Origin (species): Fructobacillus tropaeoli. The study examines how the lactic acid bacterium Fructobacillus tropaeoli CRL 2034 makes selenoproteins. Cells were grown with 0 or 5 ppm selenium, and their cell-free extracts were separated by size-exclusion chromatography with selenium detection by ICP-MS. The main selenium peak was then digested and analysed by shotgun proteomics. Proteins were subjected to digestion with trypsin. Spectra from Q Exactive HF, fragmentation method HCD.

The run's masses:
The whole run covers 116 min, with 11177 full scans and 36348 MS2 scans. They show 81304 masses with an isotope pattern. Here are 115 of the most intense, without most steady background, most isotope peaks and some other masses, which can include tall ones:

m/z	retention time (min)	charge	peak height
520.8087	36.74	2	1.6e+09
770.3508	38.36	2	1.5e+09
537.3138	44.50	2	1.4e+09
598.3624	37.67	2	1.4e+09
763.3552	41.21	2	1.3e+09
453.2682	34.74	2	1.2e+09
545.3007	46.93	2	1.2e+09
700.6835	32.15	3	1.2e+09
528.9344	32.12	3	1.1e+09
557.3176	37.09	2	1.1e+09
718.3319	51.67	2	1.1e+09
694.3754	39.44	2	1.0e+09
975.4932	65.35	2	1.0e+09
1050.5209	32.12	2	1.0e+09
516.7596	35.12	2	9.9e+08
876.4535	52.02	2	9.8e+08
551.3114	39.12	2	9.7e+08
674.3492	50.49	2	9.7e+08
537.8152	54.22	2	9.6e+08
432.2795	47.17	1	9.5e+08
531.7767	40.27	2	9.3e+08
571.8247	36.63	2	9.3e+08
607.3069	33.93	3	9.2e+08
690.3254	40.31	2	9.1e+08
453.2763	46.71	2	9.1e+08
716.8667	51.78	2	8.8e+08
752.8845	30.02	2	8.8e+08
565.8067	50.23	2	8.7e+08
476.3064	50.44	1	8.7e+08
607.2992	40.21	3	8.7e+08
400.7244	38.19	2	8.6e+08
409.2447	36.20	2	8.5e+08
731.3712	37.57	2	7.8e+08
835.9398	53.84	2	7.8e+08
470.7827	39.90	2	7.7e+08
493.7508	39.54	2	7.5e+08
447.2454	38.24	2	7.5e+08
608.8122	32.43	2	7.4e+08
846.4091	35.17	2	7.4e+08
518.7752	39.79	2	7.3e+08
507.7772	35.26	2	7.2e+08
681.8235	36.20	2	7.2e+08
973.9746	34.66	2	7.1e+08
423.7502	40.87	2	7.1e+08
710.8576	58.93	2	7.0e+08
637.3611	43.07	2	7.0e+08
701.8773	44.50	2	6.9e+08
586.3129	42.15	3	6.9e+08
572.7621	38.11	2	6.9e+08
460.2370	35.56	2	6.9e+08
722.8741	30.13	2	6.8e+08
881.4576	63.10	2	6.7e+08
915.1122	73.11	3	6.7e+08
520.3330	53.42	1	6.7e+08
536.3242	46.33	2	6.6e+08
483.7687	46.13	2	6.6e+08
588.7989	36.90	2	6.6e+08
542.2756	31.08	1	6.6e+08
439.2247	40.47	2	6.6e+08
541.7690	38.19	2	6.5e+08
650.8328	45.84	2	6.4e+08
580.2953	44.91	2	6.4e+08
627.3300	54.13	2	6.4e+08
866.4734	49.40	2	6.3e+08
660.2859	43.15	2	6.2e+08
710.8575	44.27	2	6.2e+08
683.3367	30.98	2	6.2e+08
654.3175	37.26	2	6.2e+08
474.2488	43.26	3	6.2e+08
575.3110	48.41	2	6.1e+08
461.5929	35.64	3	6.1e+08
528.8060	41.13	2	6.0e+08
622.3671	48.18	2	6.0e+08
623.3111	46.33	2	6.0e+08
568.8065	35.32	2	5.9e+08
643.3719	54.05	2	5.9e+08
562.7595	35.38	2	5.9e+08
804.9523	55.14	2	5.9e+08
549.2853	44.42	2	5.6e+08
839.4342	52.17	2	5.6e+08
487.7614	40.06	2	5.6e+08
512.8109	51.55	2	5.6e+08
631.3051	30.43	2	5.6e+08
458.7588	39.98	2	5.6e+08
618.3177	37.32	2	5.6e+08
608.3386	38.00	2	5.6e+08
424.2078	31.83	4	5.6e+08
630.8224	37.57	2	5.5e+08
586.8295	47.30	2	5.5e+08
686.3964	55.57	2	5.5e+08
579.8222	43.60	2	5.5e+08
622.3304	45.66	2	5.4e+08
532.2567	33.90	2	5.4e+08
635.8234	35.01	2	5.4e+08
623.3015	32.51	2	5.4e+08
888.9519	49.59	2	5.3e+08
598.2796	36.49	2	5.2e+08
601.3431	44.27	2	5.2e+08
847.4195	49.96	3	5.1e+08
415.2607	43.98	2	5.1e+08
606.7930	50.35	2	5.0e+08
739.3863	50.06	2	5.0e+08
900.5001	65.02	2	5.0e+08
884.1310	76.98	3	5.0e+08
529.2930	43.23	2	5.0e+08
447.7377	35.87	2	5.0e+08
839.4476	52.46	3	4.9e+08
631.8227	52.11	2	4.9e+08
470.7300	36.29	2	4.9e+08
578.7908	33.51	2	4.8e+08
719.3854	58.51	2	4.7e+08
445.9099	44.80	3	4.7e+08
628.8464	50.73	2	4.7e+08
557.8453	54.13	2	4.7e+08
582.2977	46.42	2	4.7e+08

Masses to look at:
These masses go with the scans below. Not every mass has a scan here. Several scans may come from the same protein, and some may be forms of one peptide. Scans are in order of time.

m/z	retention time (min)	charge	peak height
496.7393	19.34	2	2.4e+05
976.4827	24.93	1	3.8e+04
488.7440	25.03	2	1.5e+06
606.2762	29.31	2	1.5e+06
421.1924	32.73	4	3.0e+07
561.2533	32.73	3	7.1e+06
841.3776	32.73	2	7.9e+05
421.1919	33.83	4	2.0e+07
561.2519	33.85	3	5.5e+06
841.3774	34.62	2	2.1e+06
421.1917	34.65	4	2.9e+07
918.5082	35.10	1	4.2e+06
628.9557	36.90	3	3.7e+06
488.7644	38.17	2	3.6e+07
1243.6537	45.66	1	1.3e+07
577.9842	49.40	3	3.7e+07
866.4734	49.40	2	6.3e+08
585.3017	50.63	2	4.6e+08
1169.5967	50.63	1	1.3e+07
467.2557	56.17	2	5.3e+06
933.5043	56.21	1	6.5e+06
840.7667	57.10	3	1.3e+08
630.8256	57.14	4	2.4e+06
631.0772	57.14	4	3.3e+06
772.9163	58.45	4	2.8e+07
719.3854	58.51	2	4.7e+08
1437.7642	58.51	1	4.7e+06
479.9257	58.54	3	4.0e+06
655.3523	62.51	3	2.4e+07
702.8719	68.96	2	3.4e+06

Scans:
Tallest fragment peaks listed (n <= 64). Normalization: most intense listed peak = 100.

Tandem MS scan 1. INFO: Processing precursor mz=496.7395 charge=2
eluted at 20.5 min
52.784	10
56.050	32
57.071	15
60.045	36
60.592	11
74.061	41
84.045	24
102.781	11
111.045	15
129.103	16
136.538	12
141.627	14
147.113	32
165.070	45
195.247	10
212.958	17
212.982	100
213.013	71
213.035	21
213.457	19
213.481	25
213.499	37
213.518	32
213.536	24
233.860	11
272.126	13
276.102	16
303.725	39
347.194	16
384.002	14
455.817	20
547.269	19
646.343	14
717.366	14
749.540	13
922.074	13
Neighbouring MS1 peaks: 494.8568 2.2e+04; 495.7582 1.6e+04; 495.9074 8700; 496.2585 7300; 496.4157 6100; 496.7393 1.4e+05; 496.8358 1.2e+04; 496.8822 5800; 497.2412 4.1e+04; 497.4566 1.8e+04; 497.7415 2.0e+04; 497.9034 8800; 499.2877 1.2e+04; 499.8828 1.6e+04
Fragment assignments: 147.113 y1; 84.045 imm E-H2O; 547.269 y5; 129.103 y1-H2O; 347.194 y3; 276.102 b2; 646.343 y6
Leading candidate: M[Oxidation]QAVAEAEK [highly likely]

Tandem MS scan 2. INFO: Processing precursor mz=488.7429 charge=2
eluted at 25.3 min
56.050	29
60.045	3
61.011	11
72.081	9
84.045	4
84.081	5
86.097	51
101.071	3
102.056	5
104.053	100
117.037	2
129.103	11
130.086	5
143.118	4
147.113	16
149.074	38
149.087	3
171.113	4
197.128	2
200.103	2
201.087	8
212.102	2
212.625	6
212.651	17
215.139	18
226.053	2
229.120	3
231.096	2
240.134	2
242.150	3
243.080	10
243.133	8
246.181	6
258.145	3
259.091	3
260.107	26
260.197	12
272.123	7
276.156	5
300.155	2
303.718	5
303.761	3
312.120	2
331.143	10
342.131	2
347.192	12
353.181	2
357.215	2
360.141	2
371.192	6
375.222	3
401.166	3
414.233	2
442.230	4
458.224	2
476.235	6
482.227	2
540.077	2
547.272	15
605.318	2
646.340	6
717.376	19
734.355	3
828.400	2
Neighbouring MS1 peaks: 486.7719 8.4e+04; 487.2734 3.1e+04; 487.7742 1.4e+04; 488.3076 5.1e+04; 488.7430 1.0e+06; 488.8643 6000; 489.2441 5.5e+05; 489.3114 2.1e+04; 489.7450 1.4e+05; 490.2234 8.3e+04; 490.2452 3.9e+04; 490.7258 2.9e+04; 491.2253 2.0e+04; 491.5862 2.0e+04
Against scan 1, this peptide measures about 15.99 Da lighter. The peaks in common include scan 1's y1, y3, y5 and y6. Shifted by that mass: scan 1's b2 to 260.107.
Fragment assignments: 104.053 imm M; 260.107 b2; 717.376 y7; 147.113 y1; 547.272 y5; 347.192 y3; 129.103 y1-H2O; 331.143 b3; 243.080 b2-NH3; 72.081 imm V; 201.087 int. AE; 272.123 int. AEA; 646.340 y6; 476.235 y4; 371.192 int. AVAE; 130.086 y1-NH3; 102.056 imm E; 276.156 y2; 84.081 imm K-NH3; 171.113 int. AV; 84.045 imm E-H2O; 143.118 int. AV-CO; 258.145 y2-H2O; 101.071 imm Q; 401.166 int. AEAE; 242.150 int. AVA; 458.224 y4-H2O; 300.155 int. VAE; 200.103 int. QA
Leading candidate: MQAVAEAEK [almost certain]

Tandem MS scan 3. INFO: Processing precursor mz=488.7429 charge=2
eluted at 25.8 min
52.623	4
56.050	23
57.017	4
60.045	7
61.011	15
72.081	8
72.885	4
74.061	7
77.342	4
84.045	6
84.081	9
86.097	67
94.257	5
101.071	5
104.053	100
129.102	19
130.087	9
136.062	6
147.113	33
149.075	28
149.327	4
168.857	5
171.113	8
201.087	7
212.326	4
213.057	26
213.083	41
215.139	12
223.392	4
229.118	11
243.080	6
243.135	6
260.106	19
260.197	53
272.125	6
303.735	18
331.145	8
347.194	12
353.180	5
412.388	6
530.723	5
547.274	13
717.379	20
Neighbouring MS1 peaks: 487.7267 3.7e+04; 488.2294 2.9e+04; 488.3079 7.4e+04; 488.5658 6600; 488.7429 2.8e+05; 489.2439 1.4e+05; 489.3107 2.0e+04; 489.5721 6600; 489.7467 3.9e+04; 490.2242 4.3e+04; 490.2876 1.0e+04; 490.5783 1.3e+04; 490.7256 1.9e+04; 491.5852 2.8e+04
The same precursor as scan 2 and at about the same time. The peaks in common include that scan's b2, b3, y1, y3, y5 and y7.
Fragment assignments: 104.053 imm M; 147.113 y1; 717.379 y7; 260.106 b2; 129.102 y1-H2O; 547.274 y5; 347.194 y3; 130.087 y1-NH3; 84.081 imm K-NH3; 331.145 b3; 72.081 imm V; 84.045 imm E-H2O; 243.080 b2-NH3; 272.125 int. AEA; 101.071 imm Q
Leading candidate: MQAVAEAEK [almost certain]

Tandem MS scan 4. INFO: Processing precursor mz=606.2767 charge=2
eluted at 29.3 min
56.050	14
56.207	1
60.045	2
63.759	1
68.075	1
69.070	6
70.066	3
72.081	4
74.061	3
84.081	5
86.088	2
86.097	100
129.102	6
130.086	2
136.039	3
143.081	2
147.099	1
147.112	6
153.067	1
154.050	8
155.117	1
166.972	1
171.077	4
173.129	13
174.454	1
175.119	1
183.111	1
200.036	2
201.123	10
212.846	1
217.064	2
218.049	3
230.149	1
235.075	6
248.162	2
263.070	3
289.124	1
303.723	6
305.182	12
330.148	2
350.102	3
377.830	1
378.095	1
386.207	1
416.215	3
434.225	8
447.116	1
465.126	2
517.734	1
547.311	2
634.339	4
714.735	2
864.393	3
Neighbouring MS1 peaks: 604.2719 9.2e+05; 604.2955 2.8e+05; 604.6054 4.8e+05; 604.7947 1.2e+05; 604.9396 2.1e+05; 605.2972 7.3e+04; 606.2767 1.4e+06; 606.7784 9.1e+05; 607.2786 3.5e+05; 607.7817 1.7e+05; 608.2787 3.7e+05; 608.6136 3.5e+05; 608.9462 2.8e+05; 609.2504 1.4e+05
Fragment assignments: 86.097 imm L/I; 173.129 a2; 305.182 y3; 201.123 b2; 434.225 y4; 147.112 y1; 129.102 y1-H2O; 235.075 int. SM[Oxidation]; 84.081 imm K-NH3; 634.339 y6; 350.102 int. SM[Oxidation]D; 864.393 y8; 416.215 y4-H2O; 263.070 int. M[Oxidation]D; 74.061 imm T; 60.045 imm S; 465.126 int. SM[Oxidation]DD; 130.086 y1-NH3; 547.311 y5; 248.162 y2; 330.148 b3-H2O; 217.064 int. SM[Oxidation]-H2O; 378.095 int. M[Oxidation]DD; 183.111 b2-H2O; 230.149 y2-H2O
Leading candidate: ISM[Oxidation]DDSIEGTK [almost certain]

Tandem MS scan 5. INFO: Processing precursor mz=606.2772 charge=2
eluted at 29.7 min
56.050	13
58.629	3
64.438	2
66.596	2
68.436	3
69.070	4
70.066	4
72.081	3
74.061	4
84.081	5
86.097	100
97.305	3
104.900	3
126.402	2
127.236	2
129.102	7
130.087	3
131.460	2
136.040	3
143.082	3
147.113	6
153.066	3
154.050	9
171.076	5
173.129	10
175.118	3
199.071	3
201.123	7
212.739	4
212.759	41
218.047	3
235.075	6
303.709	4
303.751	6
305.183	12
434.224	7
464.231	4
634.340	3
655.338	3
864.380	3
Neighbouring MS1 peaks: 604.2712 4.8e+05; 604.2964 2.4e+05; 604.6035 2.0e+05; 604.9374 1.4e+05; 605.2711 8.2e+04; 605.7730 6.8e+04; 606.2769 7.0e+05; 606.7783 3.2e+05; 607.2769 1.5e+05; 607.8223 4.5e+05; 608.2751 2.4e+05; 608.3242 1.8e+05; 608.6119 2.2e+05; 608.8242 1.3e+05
Same precursor as scan 4 and at about the same time. The peaks in common include that scan's b2, y1, y3, y4 and y6.
Fragment assignments: 86.097 imm L/I; 305.183 y3; 173.129 a2; 434.224 y4; 129.102 y1-H2O; 201.123 b2; 235.075 int. SM[Oxidation]; 147.113 y1; 84.081 imm K-NH3; 74.061 imm T; 130.087 y1-NH3; 634.340 y6
Leading candidate: ISM[Oxidation]DDSIEGTK [almost certain]

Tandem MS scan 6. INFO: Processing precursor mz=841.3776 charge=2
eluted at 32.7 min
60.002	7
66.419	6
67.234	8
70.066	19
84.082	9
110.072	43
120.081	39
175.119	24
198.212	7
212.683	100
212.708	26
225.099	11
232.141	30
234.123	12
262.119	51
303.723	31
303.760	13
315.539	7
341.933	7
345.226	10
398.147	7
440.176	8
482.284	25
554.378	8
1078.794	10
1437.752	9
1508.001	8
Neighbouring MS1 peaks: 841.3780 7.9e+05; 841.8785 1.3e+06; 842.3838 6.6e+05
Fragment assignments: 262.119 b2; 110.072 imm H; 120.081 imm F; 232.141 y2; 482.284 y4; 175.119 y1; 234.123 a2; 225.099 int. SH; 345.226 y3
Leading candidate: FNFSHGDHEEHLGR [highly likely]

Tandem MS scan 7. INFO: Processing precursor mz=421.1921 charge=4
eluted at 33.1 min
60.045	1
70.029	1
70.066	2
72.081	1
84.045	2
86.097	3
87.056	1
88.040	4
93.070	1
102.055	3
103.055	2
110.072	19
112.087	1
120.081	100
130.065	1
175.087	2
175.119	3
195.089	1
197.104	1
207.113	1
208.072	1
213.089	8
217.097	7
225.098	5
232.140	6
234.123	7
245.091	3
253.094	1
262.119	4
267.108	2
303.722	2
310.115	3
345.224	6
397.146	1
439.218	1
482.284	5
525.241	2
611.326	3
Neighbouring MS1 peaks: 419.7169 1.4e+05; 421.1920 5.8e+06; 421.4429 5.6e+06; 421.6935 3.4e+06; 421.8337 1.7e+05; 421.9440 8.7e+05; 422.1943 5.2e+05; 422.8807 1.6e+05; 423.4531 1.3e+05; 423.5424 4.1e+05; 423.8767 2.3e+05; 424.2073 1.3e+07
The same neutral mass as scan 6, in a different charge state and at about the same time. The peaks in common include scan 6's b2, y1, y2, y3 and y4.
Fragment assignments: 120.081 imm F; 110.072 imm H; 234.123 a2; 232.140 y2; 345.224 y3; 482.284 y4; 225.098 int. SH; 88.040 imm D; 262.119 b2; 245.091 b2-NH3; 102.055 imm E; 86.097 imm L/I; 175.119 y1; 310.115 int. HGD; 611.326 y5; 267.108 int. HE; 525.241 y9 2+; 84.045 imm E-H2O; 397.146 int. SHGD; 195.089 int. HG; 87.056 imm N; 197.104 int. SH-CO; 439.218 y7 2+; 253.094 int. DH; 60.045 imm S; 112.087 imm R-NH3
Leading candidate: FNFSHGDHEEHLGR [almost certain]

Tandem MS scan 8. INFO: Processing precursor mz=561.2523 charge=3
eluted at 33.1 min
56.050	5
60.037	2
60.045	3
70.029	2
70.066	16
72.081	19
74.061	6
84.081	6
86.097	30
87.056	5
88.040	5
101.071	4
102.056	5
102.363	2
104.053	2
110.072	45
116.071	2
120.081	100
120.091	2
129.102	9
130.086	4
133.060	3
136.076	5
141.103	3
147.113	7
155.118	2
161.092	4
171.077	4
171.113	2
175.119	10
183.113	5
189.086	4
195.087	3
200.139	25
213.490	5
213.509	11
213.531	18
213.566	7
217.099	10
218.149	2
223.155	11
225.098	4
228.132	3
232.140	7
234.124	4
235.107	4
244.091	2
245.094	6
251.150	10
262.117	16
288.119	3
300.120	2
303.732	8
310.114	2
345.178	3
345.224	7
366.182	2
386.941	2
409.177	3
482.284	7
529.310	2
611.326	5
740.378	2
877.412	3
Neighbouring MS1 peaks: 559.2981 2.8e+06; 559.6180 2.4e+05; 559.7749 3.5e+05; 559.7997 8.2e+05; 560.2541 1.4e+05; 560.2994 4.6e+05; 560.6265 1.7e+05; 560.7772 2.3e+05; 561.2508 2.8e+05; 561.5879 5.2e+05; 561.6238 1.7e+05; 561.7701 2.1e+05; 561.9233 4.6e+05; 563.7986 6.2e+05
Same neutral mass as scan 7, at another charge and at about the same time. Shared peaks include that scan's b2, y1, y2, y3, y4 and y5.
Fragment assignments: 120.081 imm F; 110.072 imm H; 86.097 imm L/I; 262.117 b2; 223.155 int. HL-CO; 175.119 y1; 251.150 int. HL; 482.284 y4; 345.224 y3; 232.140 y2; 245.094 b2-NH3; 88.040 imm D; 87.056 imm N; 102.056 imm E; 611.326 y5; 234.124 a2; 225.098 int. SH; 235.107 int. FS; 60.045 imm S; 195.087 int. HG; 877.412 y7; 310.114 int. HGD; 740.378 y6; 171.113 int. LG
Leading candidate: FNFSHGDHEEHLGR [almost certain]

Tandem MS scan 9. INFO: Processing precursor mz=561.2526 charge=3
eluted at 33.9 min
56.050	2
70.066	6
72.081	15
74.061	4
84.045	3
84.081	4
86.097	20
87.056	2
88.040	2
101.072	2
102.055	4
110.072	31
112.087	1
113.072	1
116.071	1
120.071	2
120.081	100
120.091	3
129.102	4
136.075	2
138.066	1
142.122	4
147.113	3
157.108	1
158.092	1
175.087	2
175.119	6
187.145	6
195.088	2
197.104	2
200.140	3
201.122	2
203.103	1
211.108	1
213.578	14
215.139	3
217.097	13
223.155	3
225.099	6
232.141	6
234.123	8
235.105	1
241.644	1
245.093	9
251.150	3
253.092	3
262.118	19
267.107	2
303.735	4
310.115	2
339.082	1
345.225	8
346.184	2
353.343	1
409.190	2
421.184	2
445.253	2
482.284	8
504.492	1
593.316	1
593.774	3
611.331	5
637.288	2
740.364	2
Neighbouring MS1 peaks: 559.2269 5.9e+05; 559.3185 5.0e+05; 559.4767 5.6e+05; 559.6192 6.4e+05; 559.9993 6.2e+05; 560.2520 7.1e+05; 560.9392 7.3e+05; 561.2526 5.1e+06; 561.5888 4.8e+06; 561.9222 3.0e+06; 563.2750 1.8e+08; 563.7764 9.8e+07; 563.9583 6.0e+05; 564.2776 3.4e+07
Same precursor as scan 8. Shared peaks include scan 8's b2, y1, y2, y3, y4, y5 and y6.
Fragment assignments: 120.081 imm F; 110.072 imm H; 86.097 imm L/I; 262.118 b2; 245.093 b2-NH3; 234.123 a2; 482.284 y4; 345.225 y3; 175.119 y1; 232.141 y2; 225.099 int. SH; 611.331 y5; 102.055 imm E; 251.150 int. HL; 84.045 imm E-H2O; 253.092 int. DH; 593.774 y10 2+; 223.155 int. HL-CO; 740.364 y6; 195.088 int. HG; 310.115 int. HGD; 267.107 int. HE; 637.288 y11 2+; 88.040 imm D; 197.104 int. SH-CO; 409.190 b3; 87.056 imm N; 112.087 imm R-NH3; 157.108 y1-H2O; 158.092 y1-NH3; 241.644 y4 2+; 593.316 y5-H2O
Leading candidate: FNFSHGDHEEHLGR [almost certain]

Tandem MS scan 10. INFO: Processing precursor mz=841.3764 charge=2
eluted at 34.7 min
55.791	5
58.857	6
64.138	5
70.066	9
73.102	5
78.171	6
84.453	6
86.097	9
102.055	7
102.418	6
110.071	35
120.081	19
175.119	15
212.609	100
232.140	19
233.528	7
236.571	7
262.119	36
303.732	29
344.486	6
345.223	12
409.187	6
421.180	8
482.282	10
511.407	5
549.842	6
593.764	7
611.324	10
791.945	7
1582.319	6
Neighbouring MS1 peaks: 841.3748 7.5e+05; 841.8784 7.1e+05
Same neutral mass as scan 7, at another charge, but 2 min later. Shared peaks include scan 7's b2, y1, y2, y3, y4 and y5.
Fragment assignments: 262.119 b2; 110.071 imm H; 120.081 imm F; 232.140 y2; 175.119 y1; 345.223 y3; 611.324 y5; 482.282 y4; 86.097 imm L/I; 593.764 y10 2+; 102.055 imm E; 409.187 b3
Leading candidate: FNFSHGDHEEHLGR [almost certain]

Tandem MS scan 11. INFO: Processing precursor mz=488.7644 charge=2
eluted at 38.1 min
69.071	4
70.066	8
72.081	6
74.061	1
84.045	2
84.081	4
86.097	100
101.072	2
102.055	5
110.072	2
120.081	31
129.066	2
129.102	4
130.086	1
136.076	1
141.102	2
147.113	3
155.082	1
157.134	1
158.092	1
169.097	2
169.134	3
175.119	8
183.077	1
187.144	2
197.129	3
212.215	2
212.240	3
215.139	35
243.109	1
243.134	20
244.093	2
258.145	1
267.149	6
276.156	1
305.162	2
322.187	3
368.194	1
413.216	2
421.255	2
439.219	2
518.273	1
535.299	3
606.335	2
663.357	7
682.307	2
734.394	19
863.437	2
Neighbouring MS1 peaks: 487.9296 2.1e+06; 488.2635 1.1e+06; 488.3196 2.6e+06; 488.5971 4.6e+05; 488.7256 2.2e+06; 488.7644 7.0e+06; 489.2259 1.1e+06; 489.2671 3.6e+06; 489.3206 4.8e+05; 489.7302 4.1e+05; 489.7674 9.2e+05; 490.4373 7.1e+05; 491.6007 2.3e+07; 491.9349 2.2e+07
Fragment assignments: 86.097 imm L/I; 215.139 a2; 120.081 imm F; 243.134 b2; 734.394 y7; 175.119 y1; 663.357 y6; 72.081 imm V; 102.055 imm E; 322.187 y2; 535.299 y4; 84.045 imm E-H2O; 305.162 y2-NH3; 863.437 y8; 101.072 int. AG-CO; 129.066 int. AG; 606.335 y5; 421.255 y3; 243.109 int. GAN; 158.092 y1-NH3; 518.273 y4-NH3
Leading candidate: IEAGANVFR [almost certain]

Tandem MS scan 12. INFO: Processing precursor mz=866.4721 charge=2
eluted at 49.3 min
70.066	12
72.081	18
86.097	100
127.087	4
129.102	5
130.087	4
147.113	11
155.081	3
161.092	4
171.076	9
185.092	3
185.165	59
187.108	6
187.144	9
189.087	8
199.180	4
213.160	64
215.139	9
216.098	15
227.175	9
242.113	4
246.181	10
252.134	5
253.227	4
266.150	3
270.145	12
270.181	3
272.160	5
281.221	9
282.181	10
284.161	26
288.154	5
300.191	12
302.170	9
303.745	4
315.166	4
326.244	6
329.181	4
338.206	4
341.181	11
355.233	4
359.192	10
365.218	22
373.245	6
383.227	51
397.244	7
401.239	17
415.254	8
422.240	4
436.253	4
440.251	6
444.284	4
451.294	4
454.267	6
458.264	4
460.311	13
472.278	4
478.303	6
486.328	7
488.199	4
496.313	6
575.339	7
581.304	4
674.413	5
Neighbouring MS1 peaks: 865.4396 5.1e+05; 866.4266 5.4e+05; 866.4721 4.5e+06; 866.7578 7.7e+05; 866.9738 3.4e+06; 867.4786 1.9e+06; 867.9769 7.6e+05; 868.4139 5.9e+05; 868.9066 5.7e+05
Fragment assignments: 86.097 imm L/I; 213.160 b2; 185.165 a2; 383.227 b4-H2O; 284.161 int. STL-H2O; 72.081 imm V; 401.239 b4; 460.311 y4; 300.191 b3; 270.145 int. VST-H2O; 70.066 imm P; 147.113 y1; 246.181 y2; 359.192 int. STLG; 282.181 b3-H2O; 187.144 int. TL-CO; 215.139 int. TL; 171.076 int. ST-H2O; 302.170 int. STL; 189.087 int. ST; 575.339 y5; 496.313 b5-H2O; 373.245 a4; 187.108 int. VS; 674.413 y6; 288.154 int. VST; 129.102 y1-H2O; 272.160 int. TLG; 581.304 y11 2+; 127.087 int. GP-CO; 130.087 y1-NH3; 161.092 int. ST-CO; 242.113 int. GPS; 488.199 int. PSSTD; 185.092 int. PS; 155.081 int. GP
Leading candidate: IVSTLGPSSTDVDTIVK [almost certain]

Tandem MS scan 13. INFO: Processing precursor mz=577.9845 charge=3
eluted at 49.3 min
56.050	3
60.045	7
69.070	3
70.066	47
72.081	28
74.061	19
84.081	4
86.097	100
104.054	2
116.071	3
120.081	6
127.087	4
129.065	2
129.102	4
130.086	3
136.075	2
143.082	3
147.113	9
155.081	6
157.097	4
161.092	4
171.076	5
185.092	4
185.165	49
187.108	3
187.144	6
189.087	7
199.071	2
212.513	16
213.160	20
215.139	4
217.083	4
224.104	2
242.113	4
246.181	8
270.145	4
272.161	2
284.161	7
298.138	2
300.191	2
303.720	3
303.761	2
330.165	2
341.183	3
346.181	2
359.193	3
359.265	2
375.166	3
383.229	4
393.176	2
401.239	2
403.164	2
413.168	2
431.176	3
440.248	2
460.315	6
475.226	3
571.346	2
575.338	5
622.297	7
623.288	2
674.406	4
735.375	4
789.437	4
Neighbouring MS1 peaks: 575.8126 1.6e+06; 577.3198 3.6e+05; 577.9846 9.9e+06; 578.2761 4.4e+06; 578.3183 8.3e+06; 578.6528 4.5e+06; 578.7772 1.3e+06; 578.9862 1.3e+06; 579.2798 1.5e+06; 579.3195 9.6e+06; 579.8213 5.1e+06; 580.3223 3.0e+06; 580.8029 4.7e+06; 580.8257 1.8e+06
Same neutral mass as scan 12, in a different charge state and at about the same time. The peaks in common include that scan's b2, b3, b4, y1, y2, y4, y5 and y6.
Fragment assignments: 86.097 imm L/I; 185.165 a2; 70.066 imm P; 72.081 imm V; 213.160 b2; 74.061 y1 2+; 147.113 y1; 246.181 y2; 60.045 imm S; 189.087 int. ST; 460.315 y4; 187.144 int. TL-CO; 155.081 int. GP; 575.338 y5; 171.076 int. ST-H2O; 217.083 int. TD; 185.092 int. PS; 127.087 int. GP-CO; 674.406 y6; 84.081 imm K-NH3; 242.113 int. GPS; 129.102 y1-H2O; 383.229 b4-H2O; 789.437 y7; 157.097 int. PS-CO; 161.092 int. ST-CO; 215.139 int. TL; 130.086 y1-NH3; 187.108 int. VS; 431.176 int. TDVD; 359.193 int. STLG; 330.165 int. DTI; 359.265 y3; 300.191 b3; 224.104 int. GPS-H2O; 401.239 b4; 571.346 b6; 272.161 int. TLG; 199.071 int. TD-H2O
Leading candidate: IVSTLGPSSTDVDTIVK [almost certain]

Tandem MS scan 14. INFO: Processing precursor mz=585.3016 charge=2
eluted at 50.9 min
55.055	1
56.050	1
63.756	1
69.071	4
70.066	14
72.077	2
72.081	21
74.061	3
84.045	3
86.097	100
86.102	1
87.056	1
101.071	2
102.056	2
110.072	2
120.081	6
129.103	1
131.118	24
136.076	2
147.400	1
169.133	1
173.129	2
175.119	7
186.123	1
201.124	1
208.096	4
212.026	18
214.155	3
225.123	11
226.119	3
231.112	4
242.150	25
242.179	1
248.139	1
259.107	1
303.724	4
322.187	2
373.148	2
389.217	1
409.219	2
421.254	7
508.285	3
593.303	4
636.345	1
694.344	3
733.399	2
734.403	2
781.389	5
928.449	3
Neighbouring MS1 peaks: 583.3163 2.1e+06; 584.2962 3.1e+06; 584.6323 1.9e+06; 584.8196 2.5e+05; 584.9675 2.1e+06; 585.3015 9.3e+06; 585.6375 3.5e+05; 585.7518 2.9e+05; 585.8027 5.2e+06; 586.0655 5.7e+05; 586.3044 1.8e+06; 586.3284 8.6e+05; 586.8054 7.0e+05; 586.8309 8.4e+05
Fragment assignments: 86.097 imm L/I; 242.150 b2; 72.081 imm V; 225.123 b2-NH3; 175.119 y1; 421.254 y3; 120.081 imm F; 781.389 y7; 593.303 y5; 74.061 imm T; 214.155 a2; 84.045 imm Q-NH3; 928.449 y8; 694.344 y6; 322.187 y2; 101.071 imm Q; 389.217 b3
Leading candidate: IQFSTGDVFR [almost certain]
Another precursor seems to contribute: EFNVEATVGAPQVAYR [z=3] - 409.219 y3; 508.285 y4; 636.345 y5; 733.399 y6

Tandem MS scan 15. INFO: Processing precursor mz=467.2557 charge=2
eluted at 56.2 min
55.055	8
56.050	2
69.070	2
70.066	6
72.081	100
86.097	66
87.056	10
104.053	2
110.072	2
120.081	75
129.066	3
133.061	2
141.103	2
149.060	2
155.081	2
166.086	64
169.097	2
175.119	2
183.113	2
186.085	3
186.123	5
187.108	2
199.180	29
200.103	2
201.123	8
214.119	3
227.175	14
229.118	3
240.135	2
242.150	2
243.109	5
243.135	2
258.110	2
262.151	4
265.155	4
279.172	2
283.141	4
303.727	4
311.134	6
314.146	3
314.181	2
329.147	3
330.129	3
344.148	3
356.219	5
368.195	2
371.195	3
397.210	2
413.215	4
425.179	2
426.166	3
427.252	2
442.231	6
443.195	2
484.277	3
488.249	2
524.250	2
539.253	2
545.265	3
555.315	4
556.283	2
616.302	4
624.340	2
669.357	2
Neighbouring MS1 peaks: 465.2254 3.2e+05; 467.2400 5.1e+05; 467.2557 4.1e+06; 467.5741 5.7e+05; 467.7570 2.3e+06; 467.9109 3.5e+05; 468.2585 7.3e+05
Fragment assignments: 72.081 imm V; 120.081 imm F; 86.097 imm L/I; 166.086 y1; 199.180 a2; 227.175 b2; 87.056 imm N; 243.109 int. GAN; 356.219 b3; 186.123 int. NV-CO; 265.155 y2; 555.315 b6; 186.085 int. AN; 314.146 int. AGAN; 129.066 int. AG; 371.195 int. IEAG; 329.147 int. EAGA; 214.119 int. NV; 484.277 b5; 427.252 b4; 243.135 int. IE; 258.110 int. EAG; 669.357 b7; 200.103 int. AGA
Leading candidate: LIEAGANVF [almost certain]

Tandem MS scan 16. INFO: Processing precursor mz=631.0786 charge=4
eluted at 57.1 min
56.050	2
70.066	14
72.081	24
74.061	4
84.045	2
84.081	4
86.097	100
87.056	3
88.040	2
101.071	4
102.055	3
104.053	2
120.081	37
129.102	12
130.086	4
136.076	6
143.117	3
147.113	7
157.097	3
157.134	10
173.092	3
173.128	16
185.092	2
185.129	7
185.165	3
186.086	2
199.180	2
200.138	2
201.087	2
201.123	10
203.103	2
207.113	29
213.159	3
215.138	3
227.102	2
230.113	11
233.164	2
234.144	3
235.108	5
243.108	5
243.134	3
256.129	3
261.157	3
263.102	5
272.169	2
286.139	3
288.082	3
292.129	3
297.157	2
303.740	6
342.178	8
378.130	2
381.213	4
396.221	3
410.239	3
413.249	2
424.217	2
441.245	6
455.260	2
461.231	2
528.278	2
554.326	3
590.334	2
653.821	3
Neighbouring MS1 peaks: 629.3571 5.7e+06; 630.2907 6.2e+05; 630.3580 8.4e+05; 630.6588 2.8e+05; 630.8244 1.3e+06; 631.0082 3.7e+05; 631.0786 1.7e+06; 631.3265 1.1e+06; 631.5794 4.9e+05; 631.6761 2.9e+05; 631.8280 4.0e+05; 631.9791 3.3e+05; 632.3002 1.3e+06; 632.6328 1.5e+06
Fragment assignments: 86.097 imm L/I; 120.081 imm F; 72.081 imm V; 173.128 int. TV-CO; 129.102 a2; 201.123 int. TV; 157.134 int. LA-CO; 342.178 b4; 147.113 y1; 185.129 int. LA; 441.245 b5; 235.108 int. FD-CO; 263.102 int. FD; 243.108 int. GGQ; 84.081 imm K-NH3; 101.071 imm Q; 74.061 y1 2+; 130.086 y1-NH3; 261.157 y2; 87.056 imm N; 288.082 int. DDG; 173.092 int. AT; 213.159 int. VL; 286.139 int. DGL; 554.326 b6; 185.165 int. VL-CO; 157.097 b2; 653.821 y12 2+; 102.055 imm E; 88.040 imm D; 185.092 int. TT-H2O; 201.087 int. EA; 186.086 int. GQ; 378.130 int. FDD; 84.045 imm E-H2O; 424.217 b5-NH3; 461.231 y4; 413.249 a5; 203.103 int. TT
Leading candidate: VGGQVLFDDGLLATTVTEKDEANK selected as M+1 [more likely than not]

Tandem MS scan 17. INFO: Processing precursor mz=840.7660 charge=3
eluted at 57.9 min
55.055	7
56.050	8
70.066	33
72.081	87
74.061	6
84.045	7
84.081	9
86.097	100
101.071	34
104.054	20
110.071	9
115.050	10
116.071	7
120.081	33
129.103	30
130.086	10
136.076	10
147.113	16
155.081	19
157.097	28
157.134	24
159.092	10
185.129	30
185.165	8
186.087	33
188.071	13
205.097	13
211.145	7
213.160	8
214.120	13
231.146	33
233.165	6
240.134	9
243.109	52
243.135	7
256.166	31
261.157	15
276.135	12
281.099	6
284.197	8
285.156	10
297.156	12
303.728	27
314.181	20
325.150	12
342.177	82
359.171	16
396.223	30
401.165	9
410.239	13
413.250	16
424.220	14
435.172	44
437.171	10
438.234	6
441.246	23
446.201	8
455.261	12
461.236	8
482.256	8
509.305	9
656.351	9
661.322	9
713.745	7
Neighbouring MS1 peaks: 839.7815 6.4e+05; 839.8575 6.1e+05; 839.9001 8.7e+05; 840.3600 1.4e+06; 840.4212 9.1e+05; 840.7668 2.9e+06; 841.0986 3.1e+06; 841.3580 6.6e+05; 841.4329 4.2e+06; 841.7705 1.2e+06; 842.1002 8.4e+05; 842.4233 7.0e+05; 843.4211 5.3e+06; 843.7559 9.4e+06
Fragment assignments: 86.097 imm L/I; 72.081 imm V; 342.177 b4; 243.109 int. GGQ; 101.071 imm Q; 120.081 imm F; 129.103 a2; 157.097 b2; 441.246 b5; 314.181 y3-H2O; 147.113 y1; 413.250 a5; 261.157 y2; 424.220 b5-NH3; 214.120 b3; 325.150 b4-NH3; 130.086 y1-NH3; 285.156 int. GQV; 401.165 int. DDGL; 84.081 imm K-NH3; 284.197 int. GLL; 461.236 y4; 84.045 imm E-H2O; 74.061 y1 2+
Leading candidate: VGGQVLFDDGLLATTVTEKDEANK [highly likely]

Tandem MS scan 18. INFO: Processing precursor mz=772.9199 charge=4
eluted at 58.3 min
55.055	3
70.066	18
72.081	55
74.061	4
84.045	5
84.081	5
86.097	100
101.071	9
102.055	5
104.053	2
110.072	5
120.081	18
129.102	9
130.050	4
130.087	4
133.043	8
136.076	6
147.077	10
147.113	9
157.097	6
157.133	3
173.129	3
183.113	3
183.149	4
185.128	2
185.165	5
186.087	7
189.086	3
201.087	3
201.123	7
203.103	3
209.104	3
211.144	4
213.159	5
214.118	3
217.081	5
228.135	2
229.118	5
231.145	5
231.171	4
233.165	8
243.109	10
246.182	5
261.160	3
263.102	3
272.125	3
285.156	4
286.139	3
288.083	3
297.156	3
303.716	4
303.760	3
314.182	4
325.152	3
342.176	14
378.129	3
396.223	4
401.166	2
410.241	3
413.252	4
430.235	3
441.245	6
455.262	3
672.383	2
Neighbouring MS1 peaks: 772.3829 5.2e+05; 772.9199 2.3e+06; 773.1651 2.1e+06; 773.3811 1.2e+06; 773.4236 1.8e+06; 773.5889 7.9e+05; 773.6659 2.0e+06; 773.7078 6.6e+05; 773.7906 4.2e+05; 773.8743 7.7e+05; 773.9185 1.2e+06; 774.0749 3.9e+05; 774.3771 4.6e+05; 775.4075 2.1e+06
Compared with scan 17, this peptide measures about 568.37 Da heavier. The peaks in common include scan 17's b2, b3, b4, b5, y1 and y1 2+.
Fragment assignments: 86.097 imm L/I; 72.081 imm V; 120.081 imm F; 342.176 b4; 243.109 int. GGQ; 101.071 imm Q; 129.102 a2; 147.113 y1; 233.165 int. LF-CO; 186.087 int. GQ; 201.123 int. TV; 157.097 b2; 441.245 b5; 185.165 int. VL-CO; 213.159 int. VL; 102.055 imm E; 246.182 y2; 84.045 imm E-H2O; 84.081 imm K-NH3; 314.182 a4; 74.061 y1 2+; 130.087 y1-NH3; 413.252 a5; 285.156 int. GQV; 288.083 int. DDG; 214.118 b3; 203.103 int. TT; 286.139 int. DGL; 263.102 int. FD; 261.160 int. LF; 378.129 int. FDD; 157.133 int. LA-CO; 201.087 int. EA; 183.113 int. TV-H2O; 173.129 y3 2+; 325.152 b4-NH3; 228.135 int. QV; 401.166 int. DDGL; 185.128 int. LA
Leading candidate: VGGQVLFDDGLLATTVTEKDEANKELVVK [highly likely]

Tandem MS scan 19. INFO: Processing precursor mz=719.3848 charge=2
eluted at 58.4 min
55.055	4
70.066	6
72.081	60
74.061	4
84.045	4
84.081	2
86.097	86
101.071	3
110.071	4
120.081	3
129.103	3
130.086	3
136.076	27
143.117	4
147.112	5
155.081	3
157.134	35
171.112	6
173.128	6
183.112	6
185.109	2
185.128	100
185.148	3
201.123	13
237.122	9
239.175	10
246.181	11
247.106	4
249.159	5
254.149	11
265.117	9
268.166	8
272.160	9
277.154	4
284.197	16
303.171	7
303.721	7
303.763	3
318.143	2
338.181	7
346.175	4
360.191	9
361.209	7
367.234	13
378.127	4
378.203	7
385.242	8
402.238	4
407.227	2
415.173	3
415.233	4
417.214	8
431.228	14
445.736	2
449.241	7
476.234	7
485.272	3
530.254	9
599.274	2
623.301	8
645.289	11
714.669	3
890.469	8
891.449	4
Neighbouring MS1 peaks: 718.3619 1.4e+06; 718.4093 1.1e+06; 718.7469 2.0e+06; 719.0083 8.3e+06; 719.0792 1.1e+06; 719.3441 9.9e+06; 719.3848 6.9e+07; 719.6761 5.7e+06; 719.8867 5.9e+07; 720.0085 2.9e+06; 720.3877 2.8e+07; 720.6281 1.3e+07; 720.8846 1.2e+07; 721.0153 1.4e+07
Fragment assignments: 185.128 b2; 86.097 imm L/I; 72.081 imm V; 157.134 a2; 136.076 imm Y; 284.197 b3; 431.228 int. YPGL; 367.234 b4-H2O; 201.123 int. VT; 246.181 y2; 254.149 int. AVT-H2O; 645.289 int. PGLFDD; 272.160 int. AVT; 237.122 int. TY-CO; 265.117 int. TY; 385.242 b4; 623.301 y5; 268.166 int. PGL; 890.469 y8; 476.234 y4; 361.209 y3; 173.128 int. VT-CO; 171.112 int. AV; 70.066 imm P; 183.112 int. VT-H2O; 147.112 y1; 74.061 imm T; 378.127 int. FDD; 143.117 int. AV-CO; 247.106 int. TY-H2O; 415.233 int. PGLF; 120.081 imm F; 129.103 y1-H2O; 130.086 y1-NH3; 155.081 int. PG; 318.143 int. YPG; 84.081 imm K-NH3; 445.736 y8 2+
Leading candidate: IAVTYPGLFDDVK [almost certain]

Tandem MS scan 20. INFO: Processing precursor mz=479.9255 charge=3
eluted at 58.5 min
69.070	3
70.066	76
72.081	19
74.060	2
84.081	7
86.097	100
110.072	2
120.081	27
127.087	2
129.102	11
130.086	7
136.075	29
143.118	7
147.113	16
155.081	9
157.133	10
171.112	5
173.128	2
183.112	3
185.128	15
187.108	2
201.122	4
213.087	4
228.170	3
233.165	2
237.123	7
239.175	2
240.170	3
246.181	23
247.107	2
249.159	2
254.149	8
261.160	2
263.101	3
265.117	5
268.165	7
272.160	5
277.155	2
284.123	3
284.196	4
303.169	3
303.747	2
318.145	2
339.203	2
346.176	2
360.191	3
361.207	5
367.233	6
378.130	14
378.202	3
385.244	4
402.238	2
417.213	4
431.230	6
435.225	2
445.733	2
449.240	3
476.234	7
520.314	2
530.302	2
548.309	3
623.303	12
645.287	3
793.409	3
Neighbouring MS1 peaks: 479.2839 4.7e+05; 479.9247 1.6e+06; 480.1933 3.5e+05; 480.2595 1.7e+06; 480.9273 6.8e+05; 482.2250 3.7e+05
Same neutral mass as scan 19, in a different charge state and at about the same time. Recurring here: that scan's b3, b4, y1, y2, y3, y4, y5 and y8 2+.
Fragment assignments: 86.097 imm L/I; 70.066 imm P; 136.075 imm Y; 120.081 imm F; 246.181 y2; 72.081 imm V; 147.113 y1; 185.128 b2; 378.130 int. FDD; 623.303 y5; 129.102 y1-H2O; 157.133 a2; 155.081 int. PG; 254.149 int. AVT-H2O; 237.123 int. TY-CO; 476.234 y4; 84.081 imm K-NH3; 143.118 int. AV-CO; 130.086 y1-NH3; 268.165 int. PGL; 431.230 int. YPGL; 367.233 b4-H2O; 361.207 y3; 272.160 int. AVT; 171.112 int. AV; 265.117 int. TY; 201.122 int. VT; 284.196 b3; 385.244 b4; 183.112 int. VT-H2O; 263.101 int. FD; 645.287 int. PGLFDD; 228.170 y2-H2O; 793.409 y7; 548.309 b5; 247.107 int. TY-H2O; 127.087 int. PG-CO; 173.128 int. VT-CO; 435.225 int. AVTY; 233.165 int. LF-CO; 445.733 y8 2+; 520.314 a5; 261.160 int. LF; 74.060 y1 2+; 318.145 int. YPG
Leading candidate: IAVTYPGLFDDVK [almost certain]

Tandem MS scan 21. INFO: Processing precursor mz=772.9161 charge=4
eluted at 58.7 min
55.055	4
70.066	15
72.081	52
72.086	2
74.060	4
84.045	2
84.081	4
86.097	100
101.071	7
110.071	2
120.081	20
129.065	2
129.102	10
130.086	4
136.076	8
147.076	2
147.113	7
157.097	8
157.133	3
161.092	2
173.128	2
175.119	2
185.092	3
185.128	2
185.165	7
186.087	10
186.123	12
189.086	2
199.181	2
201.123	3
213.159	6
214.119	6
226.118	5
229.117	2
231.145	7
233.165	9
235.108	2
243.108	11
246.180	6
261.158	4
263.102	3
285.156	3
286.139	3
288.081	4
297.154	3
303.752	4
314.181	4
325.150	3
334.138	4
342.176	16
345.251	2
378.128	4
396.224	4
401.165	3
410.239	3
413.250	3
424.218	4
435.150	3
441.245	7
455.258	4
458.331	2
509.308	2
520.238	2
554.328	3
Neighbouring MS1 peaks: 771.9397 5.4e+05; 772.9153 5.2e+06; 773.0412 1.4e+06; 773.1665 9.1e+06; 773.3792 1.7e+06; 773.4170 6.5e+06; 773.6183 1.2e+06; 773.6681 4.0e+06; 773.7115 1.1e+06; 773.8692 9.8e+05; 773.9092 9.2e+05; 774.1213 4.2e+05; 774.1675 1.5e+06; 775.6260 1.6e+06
Same precursor as scan 18 and at about the same time. The peaks in common include that scan's b2, b3, b4, b5, y1, y1 2+, y2 and y3 2+.
Fragment assignments: 86.097 imm L/I; 72.081 imm V; 120.081 imm F; 342.176 b4; 186.123 a3; 243.108 int. GGQ; 186.087 int. GQ; 129.102 a2; 233.165 int. LF-CO; 157.097 b2; 185.165 int. VL-CO; 147.113 y1; 101.071 imm Q; 441.245 b5; 213.159 int. VL; 214.119 b3; 246.180 y2; 288.081 int. DDG; 74.060 y1 2+; 130.086 y1-NH3; 314.181 a4; 84.081 imm K-NH3; 261.158 int. LF; 424.218 b5-NH3; 378.128 int. FDD; 401.165 int. DDGL; 413.250 a5; 285.156 int. GQV; 554.328 b6; 201.123 int. TV; 263.102 int. FD; 435.150 int. FDDG; 286.139 int. DGL; 325.150 b4-NH3; 157.133 int. LA-CO; 185.128 int. LA; 84.045 imm E-H2O; 458.331 y4; 173.128 y3 2+; 345.251 y3; 235.108 int. FD-CO
Leading candidate: VGGQVLFDDGLLATTVTEKDEANKELVVK [highly likely]

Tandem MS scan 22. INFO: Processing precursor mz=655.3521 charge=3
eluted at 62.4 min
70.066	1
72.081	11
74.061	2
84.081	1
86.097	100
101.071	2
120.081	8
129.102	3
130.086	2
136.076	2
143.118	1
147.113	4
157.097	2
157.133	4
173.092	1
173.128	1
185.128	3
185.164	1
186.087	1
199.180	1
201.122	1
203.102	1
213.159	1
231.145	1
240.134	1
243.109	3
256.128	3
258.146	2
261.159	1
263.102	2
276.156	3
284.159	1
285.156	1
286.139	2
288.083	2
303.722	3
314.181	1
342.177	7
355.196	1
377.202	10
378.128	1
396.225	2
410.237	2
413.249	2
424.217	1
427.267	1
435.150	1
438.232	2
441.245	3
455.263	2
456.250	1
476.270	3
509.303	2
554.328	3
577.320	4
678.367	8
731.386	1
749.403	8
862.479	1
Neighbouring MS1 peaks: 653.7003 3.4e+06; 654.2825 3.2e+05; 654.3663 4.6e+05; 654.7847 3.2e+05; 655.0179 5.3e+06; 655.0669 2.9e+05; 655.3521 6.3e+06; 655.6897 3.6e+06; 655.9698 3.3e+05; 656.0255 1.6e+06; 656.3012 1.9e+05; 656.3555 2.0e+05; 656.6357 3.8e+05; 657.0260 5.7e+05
Fragment assignments: 86.097 imm L/I; 72.081 imm V; 377.202 y3; 749.403 y7; 678.367 y6; 120.081 imm F; 342.177 b4; 147.113 y1; 577.320 y5; 157.133 int. LA-CO; 476.270 y4; 243.109 int. GGQ; 441.245 b5; 185.128 int. LA; 129.102 a2; 554.328 b6; 276.156 y2; 258.146 y2-H2O; 288.083 int. DDG; 157.097 b2; 74.061 y1 2+; 413.249 a5; 286.139 int. DGL; 101.071 imm Q; 130.086 y1-NH3; 263.102 int. FD; 314.181 a4; 186.087 int. GQ; 201.122 int. TV; 173.092 int. AT; 435.150 int. FDDG; 424.217 b5-NH3; 203.102 int. TT; 862.479 y8; 185.164 int. VL-CO; 285.156 int. GQV; 173.128 int. TV-CO; 213.159 int. VL; 378.128 int. FDD; 84.081 imm K-NH3; 731.386 y7-H2O; 261.159 int. LF
Leading candidate: VGGQVLFDDGLLATTVTEK selected as M+1 [almost certain]

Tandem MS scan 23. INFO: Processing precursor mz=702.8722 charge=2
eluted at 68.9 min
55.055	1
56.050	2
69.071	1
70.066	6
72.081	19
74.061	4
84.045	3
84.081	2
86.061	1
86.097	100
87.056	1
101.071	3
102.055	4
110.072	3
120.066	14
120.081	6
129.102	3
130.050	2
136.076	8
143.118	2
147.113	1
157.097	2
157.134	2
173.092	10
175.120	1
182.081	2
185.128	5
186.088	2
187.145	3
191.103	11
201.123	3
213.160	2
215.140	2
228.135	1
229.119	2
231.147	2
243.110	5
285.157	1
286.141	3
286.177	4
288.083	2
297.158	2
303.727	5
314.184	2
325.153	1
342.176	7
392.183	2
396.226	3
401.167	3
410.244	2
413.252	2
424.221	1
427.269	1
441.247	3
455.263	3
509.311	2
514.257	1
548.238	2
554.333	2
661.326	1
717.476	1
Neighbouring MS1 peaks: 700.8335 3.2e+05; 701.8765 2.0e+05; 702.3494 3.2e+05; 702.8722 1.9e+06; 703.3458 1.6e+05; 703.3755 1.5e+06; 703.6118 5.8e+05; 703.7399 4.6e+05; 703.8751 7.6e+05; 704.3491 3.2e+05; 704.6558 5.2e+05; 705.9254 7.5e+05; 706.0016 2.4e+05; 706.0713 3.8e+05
Compared with scan 17, this peptide measures about 1115.55 Da lighter. Shared peaks include scan 17's b2, b4 and b5.
Fragment assignments: 86.097 imm L/I; 72.081 imm V; 120.066 y1; 191.103 y2; 173.092 y2-H2O; 342.176 b4; 120.081 imm F; 185.128 int. LA; 243.110 int. GGQ; 286.177 y3-H2O; 74.061 imm T; 102.055 y1-H2O; 101.071 imm Q; 129.102 a2; 441.247 b5; 84.045 imm Q-NH3; 286.141 int. DGL; 401.167 int. DDGL; 157.134 int. LA-CO; 186.088 int. GQ; 314.184 a4; 554.333 b6; 288.083 int. DDG; 157.097 b2; 213.160 int. VL; 413.252 a5; 424.221 b5-NH3; 325.153 b4-NH3; 228.135 int. QV; 285.157 int. GQV
Leading candidate: VGGQVLFDDGLLAT [more likely than not]

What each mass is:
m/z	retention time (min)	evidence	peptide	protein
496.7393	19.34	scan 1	M[Oxidation]QAVAEAEK	Pyruvate kinase (A0A3F3GXP2)
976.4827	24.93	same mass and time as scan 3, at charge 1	MQAVAEAEK	Pyruvate kinase (A0A3F3GXP2)
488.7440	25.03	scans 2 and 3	MQAVAEAEK	Pyruvate kinase (A0A3F3GXP2)
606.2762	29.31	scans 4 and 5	ISM[Oxidation]DDSIEGTK	Pyruvate kinase (A0A3F3GXP2)
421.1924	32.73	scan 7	FNFSHGDHEEHLGR	Pyruvate kinase (A0A3F3GXP2)
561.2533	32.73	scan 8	FNFSHGDHEEHLGR	Pyruvate kinase (A0A3F3GXP2)
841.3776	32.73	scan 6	FNFSHGDHEEHLGR	Pyruvate kinase (A0A3F3GXP2)
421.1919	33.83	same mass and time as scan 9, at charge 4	FNFSHGDHEEHLGR	Pyruvate kinase (A0A3F3GXP2)
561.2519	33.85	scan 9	FNFSHGDHEEHLGR	Pyruvate kinase (A0A3F3GXP2)
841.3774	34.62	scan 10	FNFSHGDHEEHLGR	Pyruvate kinase (A0A3F3GXP2)
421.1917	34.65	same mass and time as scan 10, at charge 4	FNFSHGDHEEHLGR	Pyruvate kinase (A0A3F3GXP2)
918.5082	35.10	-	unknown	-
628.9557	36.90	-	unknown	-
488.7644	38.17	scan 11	IEAGANVFR	Pyruvate kinase (A0A3F3GXP2)
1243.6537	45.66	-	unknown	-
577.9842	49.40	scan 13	IVSTLGPSSTDVDTIVK	Pyruvate kinase (A0A3F3GXP2)
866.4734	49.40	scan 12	IVSTLGPSSTDVDTIVK	Pyruvate kinase (A0A3F3GXP2)
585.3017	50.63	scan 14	IQFSTGDVFR	Pyruvate kinase (A0A3F3GXP2)
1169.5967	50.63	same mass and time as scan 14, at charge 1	IQFSTGDVFR	Pyruvate kinase (A0A3F3GXP2)
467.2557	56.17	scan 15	LIEAGANVF	Pyruvate kinase (A0A3F3GXP2)
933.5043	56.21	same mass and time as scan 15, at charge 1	LIEAGANVF	Pyruvate kinase (A0A3F3GXP2)
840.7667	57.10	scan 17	VGGQVLFDDGLLATTVTEKDEANK	Pyruvate kinase (A0A3F3GXP2)
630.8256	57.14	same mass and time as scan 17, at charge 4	VGGQVLFDDGLLATTVTEKDEANK	Pyruvate kinase (A0A3F3GXP2)
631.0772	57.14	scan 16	VGGQVLFDDGLLATTVTEKDEANK selected as M+1 (uncertain)	Pyruvate kinase (A0A3F3GXP2), if the peptide is right
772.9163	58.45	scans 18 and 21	VGGQVLFDDGLLATTVTEKDEANKELVVK	Pyruvate kinase (A0A3F3GXP2)
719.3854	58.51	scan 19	IAVTYPGLFDDVK	Pyruvate kinase (A0A3F3GXP2)
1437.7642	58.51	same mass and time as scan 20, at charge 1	IAVTYPGLFDDVK	Pyruvate kinase (A0A3F3GXP2)
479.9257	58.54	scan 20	IAVTYPGLFDDVK	Pyruvate kinase (A0A3F3GXP2)
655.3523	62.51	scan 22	VGGQVLFDDGLLATTVTEK selected as M+1	Pyruvate kinase (A0A3F3GXP2)
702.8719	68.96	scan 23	VGGQVLFDDGLLAT (uncertain)	Pyruvate kinase (A0A3F3GXP2), if the peptide is right

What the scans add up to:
- Scans 1, 2, 3, 4, 5, 6, 7, 8, 9, 10, 11, 12, 13, 14, 15, 17, 18, 19, 20, 21 and 22: 11 peptides of Pyruvate kinase (FTRO_0020520, A0A3F3GXP2). These scans cover residues 6-55, 82-102 and 105-146 of its 472 residues. Scans 16 and 23 may belong here too.